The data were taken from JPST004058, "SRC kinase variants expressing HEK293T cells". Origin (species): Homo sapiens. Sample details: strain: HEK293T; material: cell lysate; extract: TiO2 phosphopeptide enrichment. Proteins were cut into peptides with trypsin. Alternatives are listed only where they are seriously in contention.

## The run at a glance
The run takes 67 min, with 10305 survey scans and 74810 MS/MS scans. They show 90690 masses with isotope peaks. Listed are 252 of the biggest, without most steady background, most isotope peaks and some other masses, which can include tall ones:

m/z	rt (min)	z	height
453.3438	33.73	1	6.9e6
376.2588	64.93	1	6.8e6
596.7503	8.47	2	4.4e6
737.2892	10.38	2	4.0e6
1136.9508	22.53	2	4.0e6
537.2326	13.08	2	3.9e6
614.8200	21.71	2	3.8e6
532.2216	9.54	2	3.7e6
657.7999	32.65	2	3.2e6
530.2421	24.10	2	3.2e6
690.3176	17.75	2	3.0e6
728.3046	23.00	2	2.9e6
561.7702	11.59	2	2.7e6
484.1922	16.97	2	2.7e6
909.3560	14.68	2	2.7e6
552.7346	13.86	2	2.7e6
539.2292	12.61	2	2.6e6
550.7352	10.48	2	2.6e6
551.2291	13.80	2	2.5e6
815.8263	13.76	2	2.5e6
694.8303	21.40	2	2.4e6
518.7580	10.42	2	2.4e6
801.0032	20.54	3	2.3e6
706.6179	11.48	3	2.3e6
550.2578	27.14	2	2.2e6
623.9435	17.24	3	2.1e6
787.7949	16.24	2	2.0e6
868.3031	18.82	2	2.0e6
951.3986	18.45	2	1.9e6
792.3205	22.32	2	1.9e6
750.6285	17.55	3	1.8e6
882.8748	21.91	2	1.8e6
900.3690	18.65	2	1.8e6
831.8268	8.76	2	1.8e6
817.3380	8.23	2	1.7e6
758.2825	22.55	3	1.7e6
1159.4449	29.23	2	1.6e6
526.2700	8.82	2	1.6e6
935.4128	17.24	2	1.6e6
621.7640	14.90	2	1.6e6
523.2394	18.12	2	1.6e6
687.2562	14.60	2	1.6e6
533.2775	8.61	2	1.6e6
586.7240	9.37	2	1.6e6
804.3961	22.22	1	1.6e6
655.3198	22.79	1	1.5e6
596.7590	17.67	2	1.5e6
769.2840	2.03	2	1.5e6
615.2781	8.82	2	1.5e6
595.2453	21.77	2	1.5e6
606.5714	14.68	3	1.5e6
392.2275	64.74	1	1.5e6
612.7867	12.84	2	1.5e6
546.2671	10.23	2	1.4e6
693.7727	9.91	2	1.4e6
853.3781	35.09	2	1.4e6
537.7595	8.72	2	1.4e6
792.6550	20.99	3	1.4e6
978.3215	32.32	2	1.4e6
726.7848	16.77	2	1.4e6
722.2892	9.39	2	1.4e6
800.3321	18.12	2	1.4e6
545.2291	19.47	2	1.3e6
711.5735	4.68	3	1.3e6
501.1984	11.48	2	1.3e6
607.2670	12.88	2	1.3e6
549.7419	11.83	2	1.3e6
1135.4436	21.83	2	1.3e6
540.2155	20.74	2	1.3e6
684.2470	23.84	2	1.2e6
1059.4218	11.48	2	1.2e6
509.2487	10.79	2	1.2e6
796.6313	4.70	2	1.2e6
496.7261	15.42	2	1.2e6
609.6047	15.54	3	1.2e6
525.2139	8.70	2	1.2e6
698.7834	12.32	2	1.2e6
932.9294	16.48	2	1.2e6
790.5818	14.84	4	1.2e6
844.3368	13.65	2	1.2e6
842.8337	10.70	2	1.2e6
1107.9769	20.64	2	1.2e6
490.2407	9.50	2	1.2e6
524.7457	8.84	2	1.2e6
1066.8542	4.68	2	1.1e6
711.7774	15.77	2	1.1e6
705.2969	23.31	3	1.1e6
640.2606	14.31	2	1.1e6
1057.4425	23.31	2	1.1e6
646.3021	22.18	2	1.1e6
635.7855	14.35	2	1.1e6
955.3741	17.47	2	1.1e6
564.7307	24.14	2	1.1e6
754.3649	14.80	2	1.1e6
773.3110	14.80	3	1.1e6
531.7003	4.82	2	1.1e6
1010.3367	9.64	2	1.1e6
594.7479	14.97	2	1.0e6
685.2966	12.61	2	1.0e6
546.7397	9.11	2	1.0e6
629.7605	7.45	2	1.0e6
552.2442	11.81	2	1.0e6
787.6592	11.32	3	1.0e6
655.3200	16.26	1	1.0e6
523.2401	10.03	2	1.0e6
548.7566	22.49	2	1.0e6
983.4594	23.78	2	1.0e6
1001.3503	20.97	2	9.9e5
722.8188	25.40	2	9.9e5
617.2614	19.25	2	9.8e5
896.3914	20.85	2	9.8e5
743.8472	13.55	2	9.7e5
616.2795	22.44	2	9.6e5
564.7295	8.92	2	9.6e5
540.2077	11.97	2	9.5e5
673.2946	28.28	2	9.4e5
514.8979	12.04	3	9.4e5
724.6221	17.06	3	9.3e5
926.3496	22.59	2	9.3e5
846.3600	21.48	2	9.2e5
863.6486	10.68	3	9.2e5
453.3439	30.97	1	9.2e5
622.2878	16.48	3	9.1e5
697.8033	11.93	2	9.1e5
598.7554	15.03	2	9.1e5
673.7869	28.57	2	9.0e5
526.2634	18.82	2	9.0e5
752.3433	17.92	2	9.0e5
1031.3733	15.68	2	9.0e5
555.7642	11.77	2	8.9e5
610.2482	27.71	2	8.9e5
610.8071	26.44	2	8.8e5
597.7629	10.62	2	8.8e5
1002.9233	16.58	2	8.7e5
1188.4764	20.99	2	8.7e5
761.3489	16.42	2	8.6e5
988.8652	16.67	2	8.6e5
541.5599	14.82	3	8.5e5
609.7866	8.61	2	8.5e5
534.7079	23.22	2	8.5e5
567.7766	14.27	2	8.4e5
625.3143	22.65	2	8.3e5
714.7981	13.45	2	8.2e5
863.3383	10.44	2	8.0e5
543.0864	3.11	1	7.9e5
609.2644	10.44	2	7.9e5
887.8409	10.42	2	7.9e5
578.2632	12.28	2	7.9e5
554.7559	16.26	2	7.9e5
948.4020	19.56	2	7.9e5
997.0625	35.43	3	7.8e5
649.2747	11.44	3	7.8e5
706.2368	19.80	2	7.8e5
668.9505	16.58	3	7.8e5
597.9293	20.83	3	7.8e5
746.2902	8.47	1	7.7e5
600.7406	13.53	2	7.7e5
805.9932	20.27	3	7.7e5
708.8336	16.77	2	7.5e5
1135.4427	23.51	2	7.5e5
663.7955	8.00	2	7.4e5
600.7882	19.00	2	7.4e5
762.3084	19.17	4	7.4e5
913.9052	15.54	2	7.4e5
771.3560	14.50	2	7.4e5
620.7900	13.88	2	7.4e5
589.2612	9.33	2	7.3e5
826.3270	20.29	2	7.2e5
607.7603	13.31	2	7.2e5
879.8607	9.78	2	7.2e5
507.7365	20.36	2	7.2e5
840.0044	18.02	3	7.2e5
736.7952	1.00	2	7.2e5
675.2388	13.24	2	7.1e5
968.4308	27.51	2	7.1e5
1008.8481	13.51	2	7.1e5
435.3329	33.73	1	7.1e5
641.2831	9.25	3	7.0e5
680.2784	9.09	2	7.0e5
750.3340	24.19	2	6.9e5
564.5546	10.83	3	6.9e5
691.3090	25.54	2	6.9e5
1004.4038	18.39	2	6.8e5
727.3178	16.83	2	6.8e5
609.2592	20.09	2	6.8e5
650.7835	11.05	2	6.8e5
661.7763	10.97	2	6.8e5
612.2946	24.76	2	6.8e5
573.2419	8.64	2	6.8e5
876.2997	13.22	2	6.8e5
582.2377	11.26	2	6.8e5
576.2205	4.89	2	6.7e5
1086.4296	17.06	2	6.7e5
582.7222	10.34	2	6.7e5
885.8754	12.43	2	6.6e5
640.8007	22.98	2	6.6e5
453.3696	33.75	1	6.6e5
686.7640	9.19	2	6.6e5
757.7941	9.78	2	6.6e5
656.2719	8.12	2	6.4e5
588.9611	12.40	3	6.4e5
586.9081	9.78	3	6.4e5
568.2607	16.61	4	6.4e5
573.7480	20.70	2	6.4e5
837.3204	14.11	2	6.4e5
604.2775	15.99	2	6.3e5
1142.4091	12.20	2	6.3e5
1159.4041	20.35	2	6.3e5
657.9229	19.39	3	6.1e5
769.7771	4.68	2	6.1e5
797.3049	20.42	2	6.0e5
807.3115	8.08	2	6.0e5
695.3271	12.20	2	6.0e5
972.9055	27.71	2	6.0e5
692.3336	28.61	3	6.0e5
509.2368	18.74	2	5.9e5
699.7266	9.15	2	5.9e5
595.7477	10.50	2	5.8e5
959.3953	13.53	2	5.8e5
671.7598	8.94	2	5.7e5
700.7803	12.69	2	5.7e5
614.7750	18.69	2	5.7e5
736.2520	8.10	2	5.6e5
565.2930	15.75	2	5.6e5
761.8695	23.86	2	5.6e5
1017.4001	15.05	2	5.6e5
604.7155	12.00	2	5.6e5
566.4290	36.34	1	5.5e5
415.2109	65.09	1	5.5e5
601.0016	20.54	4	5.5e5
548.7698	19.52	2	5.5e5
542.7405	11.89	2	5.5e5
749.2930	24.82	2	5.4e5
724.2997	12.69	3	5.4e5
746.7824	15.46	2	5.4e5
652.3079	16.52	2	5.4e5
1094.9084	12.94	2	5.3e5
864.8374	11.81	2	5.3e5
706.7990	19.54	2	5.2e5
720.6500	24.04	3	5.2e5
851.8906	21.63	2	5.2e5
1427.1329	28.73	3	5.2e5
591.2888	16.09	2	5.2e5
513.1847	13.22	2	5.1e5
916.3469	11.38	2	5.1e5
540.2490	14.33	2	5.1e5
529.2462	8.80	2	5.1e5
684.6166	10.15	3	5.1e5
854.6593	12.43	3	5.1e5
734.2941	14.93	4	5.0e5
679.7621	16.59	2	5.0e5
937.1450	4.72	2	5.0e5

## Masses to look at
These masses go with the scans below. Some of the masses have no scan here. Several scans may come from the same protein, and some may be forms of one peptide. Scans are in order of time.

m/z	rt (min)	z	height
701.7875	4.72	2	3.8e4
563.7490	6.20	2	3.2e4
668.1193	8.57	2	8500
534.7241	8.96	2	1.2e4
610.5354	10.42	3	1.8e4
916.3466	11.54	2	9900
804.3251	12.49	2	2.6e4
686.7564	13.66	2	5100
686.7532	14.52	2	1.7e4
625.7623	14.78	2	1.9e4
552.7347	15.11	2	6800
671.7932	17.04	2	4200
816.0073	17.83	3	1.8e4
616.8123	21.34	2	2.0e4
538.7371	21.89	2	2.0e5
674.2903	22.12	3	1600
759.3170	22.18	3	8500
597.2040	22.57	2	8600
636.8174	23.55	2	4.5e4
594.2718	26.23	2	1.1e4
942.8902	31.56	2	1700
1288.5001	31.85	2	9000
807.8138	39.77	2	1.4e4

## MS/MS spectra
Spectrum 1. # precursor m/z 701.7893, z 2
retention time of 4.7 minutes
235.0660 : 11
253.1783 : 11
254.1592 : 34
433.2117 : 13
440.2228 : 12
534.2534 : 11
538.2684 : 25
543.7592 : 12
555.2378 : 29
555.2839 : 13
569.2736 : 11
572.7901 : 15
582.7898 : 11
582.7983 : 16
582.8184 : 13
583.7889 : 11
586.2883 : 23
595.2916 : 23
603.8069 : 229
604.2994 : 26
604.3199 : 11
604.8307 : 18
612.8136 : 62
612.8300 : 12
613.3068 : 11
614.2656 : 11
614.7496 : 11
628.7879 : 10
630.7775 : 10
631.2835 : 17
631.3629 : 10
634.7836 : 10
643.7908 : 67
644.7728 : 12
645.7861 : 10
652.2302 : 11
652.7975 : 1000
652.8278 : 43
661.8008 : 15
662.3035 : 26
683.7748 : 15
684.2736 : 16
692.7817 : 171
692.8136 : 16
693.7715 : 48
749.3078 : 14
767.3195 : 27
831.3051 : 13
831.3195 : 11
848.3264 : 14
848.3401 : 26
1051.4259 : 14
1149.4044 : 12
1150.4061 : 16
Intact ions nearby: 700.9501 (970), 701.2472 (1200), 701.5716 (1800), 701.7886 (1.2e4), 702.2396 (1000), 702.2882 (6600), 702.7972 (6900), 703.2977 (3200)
Peptide: RPNTS(ph)PDRGS(ph)R
Estimated confidence: 80%
Other candidates: RPNT(ph)SPDRGS(ph)R [10%]
Source protein: Zinc finger CCCH domain-containing protein 18 (ZC3H18, Q86VM9)
Ions assigned for the leading candidate: {"555.24": "y4+", "767.32": "y6+", "1149.40": "y9+", "254.16": "b2+", "848.33": "b7+", "749.31": "y6-H2O+", "1051.43": "y9-H3PO4+", "538.27": "b5-H3PO4+", "831.31": "b7-NH3+", "652.80": "p-H3PO4++", "692.78": "p-H2O++", "1150.41": "y9+ iso1"}

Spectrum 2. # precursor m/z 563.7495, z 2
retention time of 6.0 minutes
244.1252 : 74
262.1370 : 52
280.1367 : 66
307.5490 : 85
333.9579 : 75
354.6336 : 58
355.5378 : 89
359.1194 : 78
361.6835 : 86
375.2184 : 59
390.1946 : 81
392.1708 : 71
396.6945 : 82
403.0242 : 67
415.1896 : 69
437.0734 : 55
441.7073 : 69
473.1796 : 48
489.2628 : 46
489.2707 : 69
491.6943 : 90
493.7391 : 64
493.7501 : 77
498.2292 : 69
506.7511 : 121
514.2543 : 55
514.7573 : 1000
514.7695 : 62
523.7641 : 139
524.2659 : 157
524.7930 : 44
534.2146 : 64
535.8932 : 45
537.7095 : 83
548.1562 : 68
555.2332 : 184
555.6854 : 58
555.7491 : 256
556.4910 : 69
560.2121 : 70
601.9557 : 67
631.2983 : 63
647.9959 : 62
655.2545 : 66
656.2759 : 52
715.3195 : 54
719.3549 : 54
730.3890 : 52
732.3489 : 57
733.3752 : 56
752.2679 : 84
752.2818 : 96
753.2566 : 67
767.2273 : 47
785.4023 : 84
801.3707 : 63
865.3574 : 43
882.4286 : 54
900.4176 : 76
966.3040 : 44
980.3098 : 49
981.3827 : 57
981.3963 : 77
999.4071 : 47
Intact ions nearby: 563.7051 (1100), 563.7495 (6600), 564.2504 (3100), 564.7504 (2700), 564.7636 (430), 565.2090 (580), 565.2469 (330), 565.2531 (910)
Peptide: ARS(ph)NENLDK
Estimated confidence: 99%
Other candidates: -
Source protein: UAP56-interacting factor (FYTTD1, Q96QD9)
Ions assigned: {"262.14": "y2+", "375.22": "y3+", "489.26": "y4+", "732.35": "y6+", "752.27": "b6+", "865.36": "b7+", "244.13": "y2-H2O+", "715.32": "y6-NH3+", "801.37": "y7-H3PO4+", "441.71": "b8-H3PO4++", "514.76": "p-H3PO4++", "555.23": "p-NH3++"}

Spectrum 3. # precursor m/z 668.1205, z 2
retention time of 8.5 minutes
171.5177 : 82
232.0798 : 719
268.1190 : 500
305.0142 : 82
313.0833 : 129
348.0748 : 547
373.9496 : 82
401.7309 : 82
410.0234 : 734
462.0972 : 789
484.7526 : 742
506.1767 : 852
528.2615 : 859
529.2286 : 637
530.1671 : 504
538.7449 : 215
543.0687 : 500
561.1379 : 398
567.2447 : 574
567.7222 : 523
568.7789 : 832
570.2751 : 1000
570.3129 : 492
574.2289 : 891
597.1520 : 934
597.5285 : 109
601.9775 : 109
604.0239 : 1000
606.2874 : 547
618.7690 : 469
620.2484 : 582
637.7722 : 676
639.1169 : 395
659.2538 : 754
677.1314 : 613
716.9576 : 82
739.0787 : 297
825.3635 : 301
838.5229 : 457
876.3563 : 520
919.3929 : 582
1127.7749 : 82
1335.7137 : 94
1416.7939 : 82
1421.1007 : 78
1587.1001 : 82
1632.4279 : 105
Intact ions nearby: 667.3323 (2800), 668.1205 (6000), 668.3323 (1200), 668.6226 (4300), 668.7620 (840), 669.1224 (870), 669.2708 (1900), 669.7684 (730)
Peptide: unassigned

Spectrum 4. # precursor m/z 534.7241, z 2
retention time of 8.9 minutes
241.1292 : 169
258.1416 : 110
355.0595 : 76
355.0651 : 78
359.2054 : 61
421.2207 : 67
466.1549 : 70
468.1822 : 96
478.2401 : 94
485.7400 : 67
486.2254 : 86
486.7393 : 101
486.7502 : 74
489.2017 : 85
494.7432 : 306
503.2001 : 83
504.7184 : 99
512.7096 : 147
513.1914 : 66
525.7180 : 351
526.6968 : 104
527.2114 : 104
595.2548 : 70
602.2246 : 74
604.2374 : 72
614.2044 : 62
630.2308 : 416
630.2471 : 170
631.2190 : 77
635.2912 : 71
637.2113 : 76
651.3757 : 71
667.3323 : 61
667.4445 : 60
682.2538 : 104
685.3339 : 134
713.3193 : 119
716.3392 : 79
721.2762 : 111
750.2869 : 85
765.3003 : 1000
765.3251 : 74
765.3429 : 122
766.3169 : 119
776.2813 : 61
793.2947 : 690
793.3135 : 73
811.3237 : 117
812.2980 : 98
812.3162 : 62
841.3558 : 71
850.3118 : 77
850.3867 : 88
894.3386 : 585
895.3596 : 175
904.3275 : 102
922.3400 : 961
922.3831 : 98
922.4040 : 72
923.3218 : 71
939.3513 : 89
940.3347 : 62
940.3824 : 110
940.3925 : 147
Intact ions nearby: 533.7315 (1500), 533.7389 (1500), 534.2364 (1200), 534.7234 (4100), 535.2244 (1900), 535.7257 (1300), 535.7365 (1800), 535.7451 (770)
Peptide: TREY(ph)YEK
Estimated confidence: 85%
Other candidates: TREYY(ph)EK [5%]
Source protein: Nuclear receptor corepressor 1 (NCOR1, O75376)
Ions assigned for the leading candidate: {"682.25": "y4+", "630.23": "b4+", "793.29": "b5+", "922.34": "b6+", "258.14": "y2-H2O+", "241.13": "b2-NH3+", "904.33": "b6-H2O+", "359.21": "a3+", "765.30": "a5+", "894.34": "a6+", "485.74": "p-H3PO4++", "525.72": "p-H2O++"}

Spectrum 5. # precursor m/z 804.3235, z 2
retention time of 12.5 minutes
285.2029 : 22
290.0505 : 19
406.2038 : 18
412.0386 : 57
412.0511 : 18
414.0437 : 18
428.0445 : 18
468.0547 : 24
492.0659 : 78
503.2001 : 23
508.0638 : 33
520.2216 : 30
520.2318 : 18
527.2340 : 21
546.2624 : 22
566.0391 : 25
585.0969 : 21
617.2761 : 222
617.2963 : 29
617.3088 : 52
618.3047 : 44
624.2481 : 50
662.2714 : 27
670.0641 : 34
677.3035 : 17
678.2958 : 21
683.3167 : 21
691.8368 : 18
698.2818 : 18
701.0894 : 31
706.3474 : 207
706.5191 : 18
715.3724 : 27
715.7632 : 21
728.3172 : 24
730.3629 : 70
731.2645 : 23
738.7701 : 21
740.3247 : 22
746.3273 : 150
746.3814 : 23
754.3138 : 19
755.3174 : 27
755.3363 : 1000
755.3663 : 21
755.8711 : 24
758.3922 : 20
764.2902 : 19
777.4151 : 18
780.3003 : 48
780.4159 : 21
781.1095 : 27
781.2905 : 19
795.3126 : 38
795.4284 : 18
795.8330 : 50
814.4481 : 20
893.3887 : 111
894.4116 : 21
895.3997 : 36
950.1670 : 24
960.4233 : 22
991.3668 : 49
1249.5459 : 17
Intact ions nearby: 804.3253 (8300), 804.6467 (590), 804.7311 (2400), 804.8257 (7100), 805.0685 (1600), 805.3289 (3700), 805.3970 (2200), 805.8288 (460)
Peptide: RKGS(ph)DSS(ph)IPDEEK
Estimated confidence: 60%
Other candidates: RKGS(ph)DS(ph)SIPDEEK [40%]
Source protein: Probable JmjC domain-containing histone demethylation protein 2C (JMJD1C, Q15652)
Ions assigned for the leading candidate: {"520.22": "y4+", "617.28": "y5+", "730.36": "y6+", "285.20": "b2+", "624.25": "b5+", "991.37": "b8+", "731.26": "b12++", "503.20": "y4-NH3+", "780.30": "b7-H3PO4+", "893.39": "b8-H3PO4+", "755.34": "p-H3PO4++", "795.31": "p-H2O++"}

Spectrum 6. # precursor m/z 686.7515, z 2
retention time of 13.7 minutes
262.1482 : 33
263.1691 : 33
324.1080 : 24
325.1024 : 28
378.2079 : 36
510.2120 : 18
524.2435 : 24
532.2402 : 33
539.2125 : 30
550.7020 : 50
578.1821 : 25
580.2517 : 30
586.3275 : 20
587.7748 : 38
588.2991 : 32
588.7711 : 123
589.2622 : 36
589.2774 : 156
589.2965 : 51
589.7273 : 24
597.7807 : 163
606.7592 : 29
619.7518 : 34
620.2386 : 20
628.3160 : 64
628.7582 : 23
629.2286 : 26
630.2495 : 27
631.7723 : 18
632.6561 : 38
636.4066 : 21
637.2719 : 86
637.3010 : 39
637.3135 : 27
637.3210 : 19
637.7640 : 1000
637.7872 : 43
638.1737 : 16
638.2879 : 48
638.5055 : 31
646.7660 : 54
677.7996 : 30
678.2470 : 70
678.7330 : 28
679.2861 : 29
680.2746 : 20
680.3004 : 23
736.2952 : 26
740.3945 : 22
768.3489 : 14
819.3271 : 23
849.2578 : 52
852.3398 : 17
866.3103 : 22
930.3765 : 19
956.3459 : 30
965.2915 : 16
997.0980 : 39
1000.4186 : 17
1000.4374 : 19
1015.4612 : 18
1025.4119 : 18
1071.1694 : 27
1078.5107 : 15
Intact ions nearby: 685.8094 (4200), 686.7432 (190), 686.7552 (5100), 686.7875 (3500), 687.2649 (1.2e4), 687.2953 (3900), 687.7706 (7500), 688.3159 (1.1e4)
Peptide: RS(ph)TQS(ph)EDFSR
Estimated confidence: 55%
Other candidates: RS(ph)T(ph)QSEDFSR [35%]; RST(ph)QS(ph)EDFSR [10%]
Source protein: Ras GTPase-activating protein nGAP (RASAL2, Q9UJF2)
Ions assigned for the leading candidate: {"262.15": "y2+", "524.24": "y4+", "324.11": "b2+", "849.26": "b6+", "866.31": "b7-H3PO4+", "550.70": "b9-H3PO4++", "637.76": "p-H3PO4++", "678.25": "p-NH3++"}

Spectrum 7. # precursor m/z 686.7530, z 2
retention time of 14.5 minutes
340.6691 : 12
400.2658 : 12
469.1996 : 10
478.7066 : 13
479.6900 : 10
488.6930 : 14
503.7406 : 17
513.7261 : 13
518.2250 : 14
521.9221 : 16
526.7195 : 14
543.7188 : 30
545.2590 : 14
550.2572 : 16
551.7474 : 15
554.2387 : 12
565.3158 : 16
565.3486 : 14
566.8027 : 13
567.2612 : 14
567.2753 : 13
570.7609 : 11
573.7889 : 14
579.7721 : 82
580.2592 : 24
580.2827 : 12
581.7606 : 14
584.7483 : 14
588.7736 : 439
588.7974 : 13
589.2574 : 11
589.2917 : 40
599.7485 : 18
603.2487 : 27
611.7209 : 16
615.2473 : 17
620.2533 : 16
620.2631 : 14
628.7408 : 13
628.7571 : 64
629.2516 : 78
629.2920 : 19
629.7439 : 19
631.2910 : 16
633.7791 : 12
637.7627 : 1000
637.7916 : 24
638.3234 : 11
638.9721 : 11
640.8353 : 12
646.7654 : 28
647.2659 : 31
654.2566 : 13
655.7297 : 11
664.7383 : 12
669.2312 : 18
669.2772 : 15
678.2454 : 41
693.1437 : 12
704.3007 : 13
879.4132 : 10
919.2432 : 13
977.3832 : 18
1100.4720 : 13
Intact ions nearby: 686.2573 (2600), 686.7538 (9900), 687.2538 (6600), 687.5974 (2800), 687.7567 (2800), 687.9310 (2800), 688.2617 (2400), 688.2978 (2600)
Peptide: S(ph)TQS(ph)EDFSRR
Estimated confidence: 60%
Other candidates: S(ph)TQSEDFS(ph)RR [25%]; STQS(ph)EDFS(ph)RR [5%]
Source protein: Ras GTPase-activating protein nGAP (RASAL2, Q9UJF2)
Ions assigned for the leading candidate: {"565.32": "y4+", "488.69": "y7++", "603.25": "y9++", "693.14": "b5+", "479.69": "y7-H2O++", "503.74": "y8-H3PO4++", "543.72": "y8-H2O++", "637.76": "p-H3PO4++", "678.25": "p-NH3++"}

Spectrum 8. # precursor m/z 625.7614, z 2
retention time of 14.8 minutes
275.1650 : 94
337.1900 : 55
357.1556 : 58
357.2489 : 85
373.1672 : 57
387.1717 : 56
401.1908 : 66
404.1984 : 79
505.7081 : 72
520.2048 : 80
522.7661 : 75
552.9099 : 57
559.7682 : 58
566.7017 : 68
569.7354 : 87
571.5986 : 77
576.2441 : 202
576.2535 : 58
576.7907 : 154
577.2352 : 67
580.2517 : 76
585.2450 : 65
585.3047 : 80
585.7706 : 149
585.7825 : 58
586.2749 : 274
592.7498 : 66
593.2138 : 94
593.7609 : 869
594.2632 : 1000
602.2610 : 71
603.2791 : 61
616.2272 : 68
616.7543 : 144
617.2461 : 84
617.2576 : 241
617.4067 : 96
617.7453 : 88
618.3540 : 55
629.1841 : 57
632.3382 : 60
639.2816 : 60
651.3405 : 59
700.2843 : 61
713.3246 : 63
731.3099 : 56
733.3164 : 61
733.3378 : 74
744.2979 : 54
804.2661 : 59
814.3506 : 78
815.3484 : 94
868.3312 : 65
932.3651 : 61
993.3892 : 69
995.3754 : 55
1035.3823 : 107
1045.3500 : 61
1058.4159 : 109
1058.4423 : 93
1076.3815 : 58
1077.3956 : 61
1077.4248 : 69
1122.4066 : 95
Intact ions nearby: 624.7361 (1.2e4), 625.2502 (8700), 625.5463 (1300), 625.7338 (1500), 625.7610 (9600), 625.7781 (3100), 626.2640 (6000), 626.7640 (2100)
Peptide: KEDM(ox)EY(ph)ALR
Estimated confidence: 90%
Other candidates: -
Source protein: Serine/arginine-rich splicing factor 9 (SRSF9, Q13242)
Ions assigned: {"602.26": "y4+", "731.31": "y5+", "993.39": "y7+", "1122.41": "y8+", "373.17": "b3+", "520.20": "b4+", "1076.38": "b8+", "585.25": "y4-NH3+", "357.16": "y5-H2O++", "1058.42": "y8-CH4SO+", "616.75": "p-H2O++", "617.25": "p-NH3++", "617.75": "p-NH3++ iso1"}

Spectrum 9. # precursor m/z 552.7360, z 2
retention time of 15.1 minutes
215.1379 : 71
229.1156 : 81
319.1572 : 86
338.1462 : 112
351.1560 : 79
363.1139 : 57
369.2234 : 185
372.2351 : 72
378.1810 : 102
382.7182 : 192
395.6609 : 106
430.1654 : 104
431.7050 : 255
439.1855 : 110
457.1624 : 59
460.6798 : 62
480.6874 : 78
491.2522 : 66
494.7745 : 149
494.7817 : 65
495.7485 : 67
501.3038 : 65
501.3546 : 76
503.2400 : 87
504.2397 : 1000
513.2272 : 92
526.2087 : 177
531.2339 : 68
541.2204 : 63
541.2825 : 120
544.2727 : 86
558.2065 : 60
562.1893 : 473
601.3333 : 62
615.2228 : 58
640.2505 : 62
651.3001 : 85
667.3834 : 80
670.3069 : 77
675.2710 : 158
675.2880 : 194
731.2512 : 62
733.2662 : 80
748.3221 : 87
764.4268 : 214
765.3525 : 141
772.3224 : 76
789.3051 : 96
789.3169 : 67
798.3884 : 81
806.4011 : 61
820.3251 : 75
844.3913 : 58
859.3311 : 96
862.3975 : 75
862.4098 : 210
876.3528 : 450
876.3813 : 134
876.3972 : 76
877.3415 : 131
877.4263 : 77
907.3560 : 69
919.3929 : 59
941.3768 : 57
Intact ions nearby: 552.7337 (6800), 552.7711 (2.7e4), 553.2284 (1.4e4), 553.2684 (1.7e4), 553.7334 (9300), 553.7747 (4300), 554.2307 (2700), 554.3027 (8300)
Peptide: EVSNIY(ph)GDK
Estimated confidence: 99%
Other candidates: -
Source protein: Probable JmjC domain-containing histone demethylation protein 2C (JMJD1C, Q15652)
Ions assigned: {"319.16": "y3+", "562.19": "y4+", "675.27": "y5+", "338.15": "y5++", "789.32": "y6+", "876.35": "y7+", "229.12": "b2+", "859.33": "y7-NH3+", "430.17": "y7-NH3++"}

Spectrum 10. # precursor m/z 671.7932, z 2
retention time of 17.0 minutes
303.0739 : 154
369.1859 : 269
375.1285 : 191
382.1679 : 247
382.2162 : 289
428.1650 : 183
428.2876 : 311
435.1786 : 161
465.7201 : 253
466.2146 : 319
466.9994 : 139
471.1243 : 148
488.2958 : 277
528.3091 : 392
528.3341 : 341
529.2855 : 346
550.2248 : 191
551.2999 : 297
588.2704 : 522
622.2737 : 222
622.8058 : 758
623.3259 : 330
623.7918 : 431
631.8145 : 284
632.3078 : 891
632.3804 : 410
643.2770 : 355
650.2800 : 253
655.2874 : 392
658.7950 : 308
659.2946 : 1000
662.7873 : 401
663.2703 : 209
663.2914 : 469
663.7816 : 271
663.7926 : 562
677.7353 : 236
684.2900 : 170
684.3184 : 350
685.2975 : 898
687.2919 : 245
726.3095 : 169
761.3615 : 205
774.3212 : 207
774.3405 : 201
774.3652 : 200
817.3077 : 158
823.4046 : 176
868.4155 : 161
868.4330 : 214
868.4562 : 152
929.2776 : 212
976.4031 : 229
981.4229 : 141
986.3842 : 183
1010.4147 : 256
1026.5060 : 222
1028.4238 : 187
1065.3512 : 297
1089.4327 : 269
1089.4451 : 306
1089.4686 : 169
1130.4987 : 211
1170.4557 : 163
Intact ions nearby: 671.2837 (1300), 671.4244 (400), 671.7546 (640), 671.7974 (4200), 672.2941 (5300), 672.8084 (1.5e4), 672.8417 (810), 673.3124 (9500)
Peptide: PRDAEDAIY(ph)GR
Estimated confidence: 55%
Other candidates: -
Source protein: Serine/arginine-rich splicing factor 9 (SRSF9, Q13242), if the peptide is right
Ions assigned: {"659.29": "y5+", "774.32": "y6+", "1089.43": "y9+", "369.19": "b3+", "684.29": "b6+", "868.42": "b8+", "622.81": "p-H3PO4++", "662.79": "p-H2O++", "663.27": "p-NH3++", "663.29": "p-H2O++ iso1", "663.79": "p-H2O++ iso2"}

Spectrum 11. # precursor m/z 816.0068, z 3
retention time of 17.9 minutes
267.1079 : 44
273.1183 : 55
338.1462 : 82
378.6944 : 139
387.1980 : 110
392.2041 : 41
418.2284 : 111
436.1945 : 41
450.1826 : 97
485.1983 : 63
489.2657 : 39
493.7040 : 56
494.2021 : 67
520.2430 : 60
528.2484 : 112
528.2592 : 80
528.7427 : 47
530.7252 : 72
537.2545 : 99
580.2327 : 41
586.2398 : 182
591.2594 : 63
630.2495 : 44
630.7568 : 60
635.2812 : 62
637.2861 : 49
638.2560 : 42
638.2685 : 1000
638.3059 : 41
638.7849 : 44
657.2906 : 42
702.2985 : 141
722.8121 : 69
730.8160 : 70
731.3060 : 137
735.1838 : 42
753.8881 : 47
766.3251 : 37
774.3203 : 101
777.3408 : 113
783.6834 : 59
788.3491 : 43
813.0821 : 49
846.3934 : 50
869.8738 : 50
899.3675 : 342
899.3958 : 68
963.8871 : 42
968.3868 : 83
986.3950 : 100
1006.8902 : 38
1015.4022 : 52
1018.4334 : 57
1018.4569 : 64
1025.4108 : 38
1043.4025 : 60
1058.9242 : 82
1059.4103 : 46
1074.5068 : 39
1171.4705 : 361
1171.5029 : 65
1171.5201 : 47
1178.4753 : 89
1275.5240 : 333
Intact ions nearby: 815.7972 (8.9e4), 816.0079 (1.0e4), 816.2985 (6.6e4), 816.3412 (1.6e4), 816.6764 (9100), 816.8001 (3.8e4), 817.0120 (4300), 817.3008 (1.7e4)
Peptide: HEAPSS(ph)PISGQPC(cam)GDDQNASPSK
Estimated confidence: 70%
Other candidates: HEAPS(ph)SPISGQPC(cam)GDDQNASPSK [25%]
Source protein: Nuclear receptor corepressor 1 (NCOR1, O75376)
Ions assigned for the leading candidate: {"418.23": "y4+", "489.27": "y5+", "846.39": "y8+", "1018.43": "y10+", "1178.48": "y11+", "1275.52": "y12+", "638.27": "y12++", "702.30": "y13++", "730.82": "y14++", "774.32": "y15++", "267.11": "b2+", "338.15": "b3+", "899.37": "b8+", "450.18": "b8++", "986.40": "b9+", "493.70": "b9++", "1043.40": "b10+", "1171.47": "b11+", "586.24": "b11++", "591.26": "b6-H3PO4+", "968.39": "b9-H2O+", "1025.41": "b10-H2O+", "537.25": "b11-H3PO4++", "273.12": "int SGQ", "494.20": "b9++ iso1"}

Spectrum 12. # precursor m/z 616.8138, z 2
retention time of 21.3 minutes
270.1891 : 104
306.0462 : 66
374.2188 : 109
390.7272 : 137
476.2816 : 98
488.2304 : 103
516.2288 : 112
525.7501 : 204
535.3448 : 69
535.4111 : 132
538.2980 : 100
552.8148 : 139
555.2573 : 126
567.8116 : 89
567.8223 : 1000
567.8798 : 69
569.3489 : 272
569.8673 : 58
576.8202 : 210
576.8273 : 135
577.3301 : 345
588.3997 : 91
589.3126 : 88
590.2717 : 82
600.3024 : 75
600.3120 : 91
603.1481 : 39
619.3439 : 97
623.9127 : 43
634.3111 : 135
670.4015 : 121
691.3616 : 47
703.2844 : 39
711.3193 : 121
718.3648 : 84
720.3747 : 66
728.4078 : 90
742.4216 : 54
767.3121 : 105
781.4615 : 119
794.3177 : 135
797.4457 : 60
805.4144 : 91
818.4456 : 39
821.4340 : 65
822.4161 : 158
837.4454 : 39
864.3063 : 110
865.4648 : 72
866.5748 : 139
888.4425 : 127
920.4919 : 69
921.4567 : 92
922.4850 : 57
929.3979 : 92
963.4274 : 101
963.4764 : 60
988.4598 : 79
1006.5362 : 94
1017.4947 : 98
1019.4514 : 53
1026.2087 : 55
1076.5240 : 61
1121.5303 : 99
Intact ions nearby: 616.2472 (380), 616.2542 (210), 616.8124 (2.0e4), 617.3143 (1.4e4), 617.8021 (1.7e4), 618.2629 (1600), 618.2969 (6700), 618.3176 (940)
Peptide: RIPVS(ph)PEQAR
Estimated confidence: 99%
Other candidates: -
Source protein: Actin-related protein 8 (ACTR8, Q9H981)
Ions assigned: {"374.22": "y3+", "600.31": "y5+", "767.31": "y6+", "963.43": "y8+", "1076.52": "y9+", "270.19": "b2+", "865.46": "y8-H3PO4+", "535.34": "b5-H3PO4+", "567.82": "p-H3PO4++"}

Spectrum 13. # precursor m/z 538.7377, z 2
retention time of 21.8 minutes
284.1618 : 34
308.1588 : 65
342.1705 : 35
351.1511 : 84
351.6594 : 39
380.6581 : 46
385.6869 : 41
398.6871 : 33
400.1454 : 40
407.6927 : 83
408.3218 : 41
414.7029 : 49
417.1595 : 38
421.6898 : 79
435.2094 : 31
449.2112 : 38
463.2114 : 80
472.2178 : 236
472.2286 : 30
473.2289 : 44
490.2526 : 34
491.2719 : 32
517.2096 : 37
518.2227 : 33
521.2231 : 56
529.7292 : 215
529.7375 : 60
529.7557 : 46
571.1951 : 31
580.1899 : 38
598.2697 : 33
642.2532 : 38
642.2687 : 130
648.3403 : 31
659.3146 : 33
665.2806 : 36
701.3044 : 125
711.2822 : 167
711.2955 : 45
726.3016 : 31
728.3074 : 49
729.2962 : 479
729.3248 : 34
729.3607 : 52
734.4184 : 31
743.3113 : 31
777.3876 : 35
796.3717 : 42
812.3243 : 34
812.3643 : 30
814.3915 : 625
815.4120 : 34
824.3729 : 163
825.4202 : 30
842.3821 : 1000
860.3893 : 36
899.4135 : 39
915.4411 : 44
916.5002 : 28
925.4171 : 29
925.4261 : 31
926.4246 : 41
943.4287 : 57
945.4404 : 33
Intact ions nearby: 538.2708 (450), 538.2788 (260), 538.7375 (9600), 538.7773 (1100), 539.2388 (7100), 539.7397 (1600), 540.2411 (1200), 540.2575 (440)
Peptide: IRY(ph)ESLTD
Estimated confidence: 90%
Other candidates: -
Source protein: Heat shock protein HSP 90-alpha (HSP90AA1, P07900) (or a close relative)
Ions assigned: {"435.21": "y4+", "642.27": "b4+", "729.30": "b5+", "842.38": "b6+", "421.69": "b6++", "943.43": "b7+", "472.22": "b7++", "711.28": "b5-H2O+", "824.37": "b6-H2O+", "925.42": "b7-H2O+", "463.21": "b7-H2O++", "701.30": "a5+", "814.39": "a6+", "529.73": "p-H2O++"}

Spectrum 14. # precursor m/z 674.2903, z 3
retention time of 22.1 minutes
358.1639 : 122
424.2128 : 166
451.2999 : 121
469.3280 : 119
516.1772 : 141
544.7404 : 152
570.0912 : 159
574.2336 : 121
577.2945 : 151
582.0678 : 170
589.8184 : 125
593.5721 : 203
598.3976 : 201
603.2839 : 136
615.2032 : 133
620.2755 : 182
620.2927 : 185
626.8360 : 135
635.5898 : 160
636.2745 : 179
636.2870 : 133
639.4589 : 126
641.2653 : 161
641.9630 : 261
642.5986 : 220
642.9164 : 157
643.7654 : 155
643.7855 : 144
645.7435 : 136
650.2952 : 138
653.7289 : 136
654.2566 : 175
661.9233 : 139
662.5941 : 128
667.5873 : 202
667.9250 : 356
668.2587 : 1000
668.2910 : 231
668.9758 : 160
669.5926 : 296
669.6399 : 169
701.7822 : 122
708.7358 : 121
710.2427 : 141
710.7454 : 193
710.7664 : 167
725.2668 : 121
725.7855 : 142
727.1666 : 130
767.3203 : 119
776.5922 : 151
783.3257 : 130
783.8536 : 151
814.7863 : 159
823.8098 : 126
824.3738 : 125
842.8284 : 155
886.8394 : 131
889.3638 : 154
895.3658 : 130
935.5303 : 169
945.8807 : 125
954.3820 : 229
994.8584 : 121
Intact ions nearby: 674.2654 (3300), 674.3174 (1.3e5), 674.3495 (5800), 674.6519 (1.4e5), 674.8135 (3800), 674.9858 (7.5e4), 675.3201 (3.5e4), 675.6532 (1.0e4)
Peptide: ISY(ph)QRDSDENLTDAEGK
Estimated confidence: 35%
Other candidates: ISYQRDS(ph)DENLTDAEGK [15%]; IS(ph)YQRDSDENLTDAEGK [10%]
Source protein: Cell division cycle-associated protein 2 (CDCA2, Q69YH5), if the peptide is right
Ions assigned for the leading candidate: {"620.29": "y6+", "424.21": "y8++", "954.38": "y16++", "945.88": "y16-NH3++", "668.29": "p-H2O+++"}

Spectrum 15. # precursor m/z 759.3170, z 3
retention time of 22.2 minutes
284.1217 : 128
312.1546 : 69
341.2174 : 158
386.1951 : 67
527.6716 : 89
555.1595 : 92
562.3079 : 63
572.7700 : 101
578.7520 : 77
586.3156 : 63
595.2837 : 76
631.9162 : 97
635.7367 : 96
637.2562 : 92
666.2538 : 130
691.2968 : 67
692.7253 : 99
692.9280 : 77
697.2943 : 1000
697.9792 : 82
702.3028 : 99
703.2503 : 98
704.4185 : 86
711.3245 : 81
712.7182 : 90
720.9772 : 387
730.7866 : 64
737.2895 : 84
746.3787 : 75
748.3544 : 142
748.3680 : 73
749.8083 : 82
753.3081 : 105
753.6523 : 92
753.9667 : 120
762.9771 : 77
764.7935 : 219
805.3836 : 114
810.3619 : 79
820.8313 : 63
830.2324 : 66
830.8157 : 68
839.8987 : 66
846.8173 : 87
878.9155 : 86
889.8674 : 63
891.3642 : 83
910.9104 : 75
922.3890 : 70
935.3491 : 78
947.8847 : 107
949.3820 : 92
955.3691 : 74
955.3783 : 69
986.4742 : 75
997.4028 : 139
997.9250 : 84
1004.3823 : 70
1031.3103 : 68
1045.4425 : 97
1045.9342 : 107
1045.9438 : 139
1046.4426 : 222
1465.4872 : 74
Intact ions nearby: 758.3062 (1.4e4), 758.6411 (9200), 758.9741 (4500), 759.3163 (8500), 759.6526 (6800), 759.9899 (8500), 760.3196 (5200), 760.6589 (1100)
Peptide: DAPVDHLGTEHC(cam)Y(ph)DSSAPPK
Estimated confidence: 85%
Other candidates: -
Source protein: Endonuclease III-like protein 1 (NTHL1, P78549)
Ions assigned: {"341.22": "y3+", "586.32": "y6+", "764.79": "y13++", "889.87": "y15++", "1045.44": "y18++", "697.29": "y18+++", "720.98": "y19+++", "284.12": "b3+", "748.37": "b7+", "805.38": "b8+", "753.31": "p-H2O+++", "753.65": "p-NH3+++", "1045.94": "y18++ iso1", "1046.44": "y18++ iso2"}

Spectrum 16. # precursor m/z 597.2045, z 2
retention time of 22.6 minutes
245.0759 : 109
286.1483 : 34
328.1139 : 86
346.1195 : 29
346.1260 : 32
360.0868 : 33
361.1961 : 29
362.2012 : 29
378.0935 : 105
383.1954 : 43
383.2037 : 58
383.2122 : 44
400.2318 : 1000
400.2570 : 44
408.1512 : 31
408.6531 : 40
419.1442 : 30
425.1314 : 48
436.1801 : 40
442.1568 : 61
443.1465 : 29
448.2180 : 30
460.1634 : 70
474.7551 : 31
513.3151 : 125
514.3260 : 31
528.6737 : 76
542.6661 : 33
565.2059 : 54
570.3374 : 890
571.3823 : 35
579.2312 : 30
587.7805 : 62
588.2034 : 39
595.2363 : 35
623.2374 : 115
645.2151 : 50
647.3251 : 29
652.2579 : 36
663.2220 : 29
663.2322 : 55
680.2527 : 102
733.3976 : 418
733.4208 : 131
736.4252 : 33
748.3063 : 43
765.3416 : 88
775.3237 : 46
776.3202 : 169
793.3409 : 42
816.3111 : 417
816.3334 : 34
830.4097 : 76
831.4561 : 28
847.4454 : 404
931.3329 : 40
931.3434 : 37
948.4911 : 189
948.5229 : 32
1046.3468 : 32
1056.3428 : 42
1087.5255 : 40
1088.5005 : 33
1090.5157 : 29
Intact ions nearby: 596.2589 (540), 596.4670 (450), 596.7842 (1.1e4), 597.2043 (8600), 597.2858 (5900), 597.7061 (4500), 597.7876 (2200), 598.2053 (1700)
Peptide: M(ox)DDPDY(ph)WR
Estimated confidence: 90%
Other candidates: -
Source protein: Ribosome biogenesis protein BOP1 (BOP1, Q14137)
Ions assigned: {"361.20": "y2+", "816.31": "y5+", "408.65": "y5++", "931.33": "y6+", "1046.35": "y7+", "378.09": "b3+", "360.09": "b3-H2O+", "588.20": "p-H2O++"}

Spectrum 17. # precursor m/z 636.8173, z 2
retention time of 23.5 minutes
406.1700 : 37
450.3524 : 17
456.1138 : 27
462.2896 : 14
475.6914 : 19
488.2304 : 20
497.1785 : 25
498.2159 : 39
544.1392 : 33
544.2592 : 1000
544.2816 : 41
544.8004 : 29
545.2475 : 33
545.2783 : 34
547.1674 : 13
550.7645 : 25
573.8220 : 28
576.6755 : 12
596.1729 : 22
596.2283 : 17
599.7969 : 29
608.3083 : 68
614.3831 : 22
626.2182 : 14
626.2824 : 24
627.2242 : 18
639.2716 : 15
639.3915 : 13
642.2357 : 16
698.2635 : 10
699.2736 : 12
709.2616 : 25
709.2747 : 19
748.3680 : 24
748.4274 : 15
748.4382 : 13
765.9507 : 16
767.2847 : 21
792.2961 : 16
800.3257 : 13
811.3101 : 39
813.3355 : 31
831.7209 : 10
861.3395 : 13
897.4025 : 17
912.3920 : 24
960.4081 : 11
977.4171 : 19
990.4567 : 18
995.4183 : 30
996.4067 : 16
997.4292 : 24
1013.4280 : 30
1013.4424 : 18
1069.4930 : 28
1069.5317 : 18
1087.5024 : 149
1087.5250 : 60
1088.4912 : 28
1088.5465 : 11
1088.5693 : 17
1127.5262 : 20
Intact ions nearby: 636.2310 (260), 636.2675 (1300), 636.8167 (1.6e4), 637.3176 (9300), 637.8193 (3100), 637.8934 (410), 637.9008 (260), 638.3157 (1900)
Peptide: GKPY(ph)DGITTIK
Estimated confidence: 99%
Other candidates: -
Source protein: Nuclear receptor corepressor 1 (NCOR1, O75376)
Ions assigned: {"462.29": "y4+", "990.46": "y8+", "1087.50": "y9+", "544.26": "y9++", "608.31": "y10++", "698.26": "b6+", "406.17": "b7++", "912.39": "b8+", "1013.43": "b9+", "614.38": "y6-H2O+", "1069.49": "y9-H2O+", "599.80": "y10-NH3++", "995.42": "b9-H2O+", "996.41": "b9-NH3+", "498.22": "b9-H2O++"}

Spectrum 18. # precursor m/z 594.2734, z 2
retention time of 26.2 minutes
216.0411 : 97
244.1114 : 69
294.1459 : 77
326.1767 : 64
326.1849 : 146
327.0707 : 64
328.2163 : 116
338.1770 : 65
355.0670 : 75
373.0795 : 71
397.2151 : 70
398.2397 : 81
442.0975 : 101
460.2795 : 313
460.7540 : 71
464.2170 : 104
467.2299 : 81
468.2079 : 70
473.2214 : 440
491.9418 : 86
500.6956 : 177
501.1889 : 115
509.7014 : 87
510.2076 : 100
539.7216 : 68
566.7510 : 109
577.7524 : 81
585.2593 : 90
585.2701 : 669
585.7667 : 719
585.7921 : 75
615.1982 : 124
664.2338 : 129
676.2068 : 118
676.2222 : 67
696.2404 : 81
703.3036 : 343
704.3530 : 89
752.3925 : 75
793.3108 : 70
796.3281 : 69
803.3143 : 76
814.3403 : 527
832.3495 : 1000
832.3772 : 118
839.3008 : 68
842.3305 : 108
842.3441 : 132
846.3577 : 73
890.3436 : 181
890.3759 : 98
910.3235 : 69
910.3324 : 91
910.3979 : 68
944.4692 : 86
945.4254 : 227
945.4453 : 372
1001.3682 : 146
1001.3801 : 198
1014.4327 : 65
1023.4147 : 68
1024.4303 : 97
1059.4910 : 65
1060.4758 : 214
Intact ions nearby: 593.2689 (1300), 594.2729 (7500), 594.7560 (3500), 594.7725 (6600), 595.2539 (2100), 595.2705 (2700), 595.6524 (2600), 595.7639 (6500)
Peptide: QNIEY(ph)EALK
Estimated confidence: 99%
Other candidates: -
Source protein: Intraflagellar transport protein 74 homolog (IFT74, Q96LB3)
Ions assigned: {"460.28": "y4+", "703.30": "y5+", "832.35": "y6+", "945.43": "y7+", "473.22": "y7++", "1059.49": "y8+", "814.34": "y6-H2O+", "464.22": "y7-H2O++", "338.18": "b3-H2O+", "467.23": "b4-H2O+", "468.21": "b4-NH3+", "839.30": "b6-H2O+", "910.33": "b7-H2O+", "1023.41": "b8-H2O+", "585.27": "p-H2O++", "585.77": "p-NH3++", "355.07": "int EY(ph)-H2O", "373.08": "int EY(ph)", "216.04": "immonium Y(ph)"}

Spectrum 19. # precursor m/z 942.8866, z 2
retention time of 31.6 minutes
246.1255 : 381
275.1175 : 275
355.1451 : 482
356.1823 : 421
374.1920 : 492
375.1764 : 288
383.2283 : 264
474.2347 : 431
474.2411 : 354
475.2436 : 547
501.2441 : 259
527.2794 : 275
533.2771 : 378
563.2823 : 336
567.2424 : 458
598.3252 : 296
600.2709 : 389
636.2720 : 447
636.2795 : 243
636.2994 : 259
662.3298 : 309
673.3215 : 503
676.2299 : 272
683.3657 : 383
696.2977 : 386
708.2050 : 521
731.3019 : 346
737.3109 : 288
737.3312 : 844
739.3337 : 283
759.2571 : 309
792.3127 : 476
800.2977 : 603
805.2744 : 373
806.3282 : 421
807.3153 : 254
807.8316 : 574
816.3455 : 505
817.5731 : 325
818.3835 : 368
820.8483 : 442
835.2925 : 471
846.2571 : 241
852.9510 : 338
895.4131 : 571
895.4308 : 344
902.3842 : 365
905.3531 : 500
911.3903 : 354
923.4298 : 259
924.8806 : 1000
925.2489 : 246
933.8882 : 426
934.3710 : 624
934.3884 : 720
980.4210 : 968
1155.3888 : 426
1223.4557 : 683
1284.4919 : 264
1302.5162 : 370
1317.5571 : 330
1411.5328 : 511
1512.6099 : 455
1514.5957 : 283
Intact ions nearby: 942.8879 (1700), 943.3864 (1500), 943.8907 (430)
Peptide: C(cam)IVTSTY(ph)GWTANM(ox)ER
Estimated confidence: 99%
Other candidates: -
Source protein: Heat shock protein HSP 90-alpha (HSP90AA1, P07900) (or a close relative)
Ions assigned: {"636.28": "y5+", "737.33": "y6+", "980.42": "y8+", "1223.46": "y9+", "1411.53": "y11+", "1512.61": "y12+", "806.33": "y13++", "474.24": "b4+", "662.33": "b6+", "905.35": "b7+", "501.24": "y4-CH4SO+", "1302.52": "b11-H2O+", "246.13": "a2+", "933.89": "p-H2O++", "934.37": "p-NH3++", "934.39": "p-H2O++ iso1"}

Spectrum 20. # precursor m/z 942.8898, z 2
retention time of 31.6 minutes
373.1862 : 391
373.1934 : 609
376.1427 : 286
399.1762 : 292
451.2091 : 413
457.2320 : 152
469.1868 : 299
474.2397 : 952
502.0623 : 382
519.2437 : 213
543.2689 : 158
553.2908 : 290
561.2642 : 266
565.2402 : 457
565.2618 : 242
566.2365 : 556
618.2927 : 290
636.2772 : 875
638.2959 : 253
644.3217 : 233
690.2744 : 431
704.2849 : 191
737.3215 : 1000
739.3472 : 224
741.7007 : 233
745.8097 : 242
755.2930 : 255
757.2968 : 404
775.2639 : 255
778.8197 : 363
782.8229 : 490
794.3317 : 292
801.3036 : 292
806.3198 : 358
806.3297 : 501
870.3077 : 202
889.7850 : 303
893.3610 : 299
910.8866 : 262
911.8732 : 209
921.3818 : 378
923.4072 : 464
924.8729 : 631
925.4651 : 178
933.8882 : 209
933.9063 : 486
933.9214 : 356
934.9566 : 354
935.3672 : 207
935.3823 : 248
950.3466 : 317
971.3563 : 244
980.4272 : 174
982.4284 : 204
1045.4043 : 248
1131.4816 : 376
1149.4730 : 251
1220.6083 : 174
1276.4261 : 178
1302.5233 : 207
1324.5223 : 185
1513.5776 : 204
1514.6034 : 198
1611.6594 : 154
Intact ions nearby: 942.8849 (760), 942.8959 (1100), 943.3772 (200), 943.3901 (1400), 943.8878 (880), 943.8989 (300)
The same precursor as scan 19 and at about the same time. A modification may sit on another residue here, which would move the fragments between the two sites. The peaks in common include that scan's b4+, y5+, y6+, y8+ and y13++.
Peptide: C(cam)IVTST(ph)YGWTANM(ox)ER
Estimated confidence: 75%
Other candidates: C(cam)IVTS(ph)TYGWTANM(ox)ER [15%]; C(cam)IVTSTY(ph)GWTANM(ox)ER [10%]
Source protein: Heat shock protein HSP 90-alpha (HSP90AA1, P07900) (or a close relative)
Ions assigned for the leading candidate: {"565.24": "y4+", "636.28": "y5+", "737.32": "y6+", "923.41": "y7+", "980.43": "y8+", "1611.66": "y13+", "806.33": "y13++", "373.19": "b3+", "474.24": "b4+", "561.26": "b5+", "1302.52": "b11-H2O+", "910.89": "p-CH4SO++", "933.89": "p-H2O++"}

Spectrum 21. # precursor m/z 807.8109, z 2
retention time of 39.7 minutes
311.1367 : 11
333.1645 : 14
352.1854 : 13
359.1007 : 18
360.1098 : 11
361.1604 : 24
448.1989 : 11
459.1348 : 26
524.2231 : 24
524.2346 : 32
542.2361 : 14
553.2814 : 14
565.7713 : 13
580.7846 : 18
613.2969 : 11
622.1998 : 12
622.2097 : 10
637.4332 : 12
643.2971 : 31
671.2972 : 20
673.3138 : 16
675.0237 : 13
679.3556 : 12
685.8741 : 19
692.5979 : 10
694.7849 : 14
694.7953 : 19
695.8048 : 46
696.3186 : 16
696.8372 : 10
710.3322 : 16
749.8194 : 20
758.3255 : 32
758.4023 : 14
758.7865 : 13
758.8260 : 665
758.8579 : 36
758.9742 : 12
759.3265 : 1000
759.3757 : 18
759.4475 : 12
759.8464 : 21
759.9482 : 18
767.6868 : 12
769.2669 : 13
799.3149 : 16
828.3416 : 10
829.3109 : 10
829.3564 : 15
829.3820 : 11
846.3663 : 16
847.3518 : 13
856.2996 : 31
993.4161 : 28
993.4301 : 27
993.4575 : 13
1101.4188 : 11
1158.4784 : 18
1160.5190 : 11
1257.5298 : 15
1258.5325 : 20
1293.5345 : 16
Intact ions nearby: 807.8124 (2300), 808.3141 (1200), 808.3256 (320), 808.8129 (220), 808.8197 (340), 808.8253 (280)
Peptide: GS(ph)PHYFSPFRPY(ph)
Estimated confidence: 99%
Other candidates: -
Source protein: Serine/arginine-rich splicing factor 9 (SRSF9, Q13242)
Ions assigned: {"359.10": "y2+", "759.33": "y5+", "846.37": "y6+", "993.42": "y7+", "1293.53": "y9+", "695.80": "y10++", "459.13": "b4+", "622.20": "b5+", "769.27": "b6+", "856.30": "b7+", "828.34": "y6-H2O+", "361.16": "b4-H3PO4+", "524.22": "b5-H3PO4+", "671.30": "b6-H3PO4+", "758.33": "b7-H3PO4+", "758.83": "p-H3PO4++", "799.31": "p-NH3++", "311.14": "int YF", "448.20": "int HYF"}

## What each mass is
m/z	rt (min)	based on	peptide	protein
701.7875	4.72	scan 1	RPNTS(ph)PDRGS(ph)R (site uncertain)	ZC3H18
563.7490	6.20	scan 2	ARS(ph)NENLDK	FYTTD1
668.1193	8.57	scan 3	not assigned	-
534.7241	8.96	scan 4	TREY(ph)YEK (site uncertain)	NCOR1
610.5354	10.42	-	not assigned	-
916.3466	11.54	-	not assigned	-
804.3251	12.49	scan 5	RKGS(ph)DSS(ph)IPDEEK (site uncertain)	JMJD1C
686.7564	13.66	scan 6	RS(ph)TQS(ph)EDFSR (site uncertain)	RASAL2
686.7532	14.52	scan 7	S(ph)TQS(ph)EDFSRR (site uncertain)	RASAL2
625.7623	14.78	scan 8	KEDM(ox)EY(ph)ALR	SRSF9
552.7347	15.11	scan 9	EVSNIY(ph)GDK	JMJD1C
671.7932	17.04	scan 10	PRDAEDAIY(ph)GR (uncertain)	SRSF9, if the peptide is right
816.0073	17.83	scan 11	HEAPSS(ph)PISGQPC(cam)GDDQNASPSK (site uncertain)	NCOR1
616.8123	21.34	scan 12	RIPVS(ph)PEQAR	ACTR8
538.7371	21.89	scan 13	IRY(ph)ESLTD	HSP90AA1 (or a close relative)
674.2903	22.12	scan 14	ISY(ph)QRDSDENLTDAEGK (only a guess)	CDCA2, if the peptide is right
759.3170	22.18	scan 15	DAPVDHLGTEHC(cam)Y(ph)DSSAPPK	NTHL1
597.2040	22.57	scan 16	M(ox)DDPDY(ph)WR	BOP1
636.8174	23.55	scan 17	GKPY(ph)DGITTIK	NCOR1
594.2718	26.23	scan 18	QNIEY(ph)EALK	IFT74
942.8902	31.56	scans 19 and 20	C(cam)IVTSTY(ph)GWTANM(ox)ER	HSP90AA1 (or a close relative)
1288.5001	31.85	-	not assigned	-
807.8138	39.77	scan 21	GS(ph)PHYFSPFRPY(ph)	SRSF9

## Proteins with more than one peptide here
- Scans 4, 11 and 17: 3 peptides of Nuclear receptor corepressor 1 (NCOR1, O75376). These scans cover residues 153-175, 338-344 and 1335-1345 of its 2440 residues.
- Scans 5 and 9: 2 peptides of Probable JmjC domain-containing histone demethylation protein 2C (JMJD1C, Q15652). These scans cover residues 314-326 and 1113-1121 of its 2540 residues.
- Scans 6 and 7: 2 peptides of Ras GTPase-activating protein nGAP (RASAL2, Q9UJF2). These scans cover residues 837-847 of its 1139 residues.
- Scans 8 and 21: 2 peptides of Serine/arginine-rich splicing factor 9 (SRSF9, Q13242). These scans cover residues 155-163 and 210-221 of its 221 residues. Scan 10 may belong here too.
- Scans 13, 19 and 20: 2 peptides of Heat shock protein HSP 90-alpha (HSP90AA1, P07900). These scans cover residues 59-66 and 598-612 of its 732 residues. Each could also come from a close relative.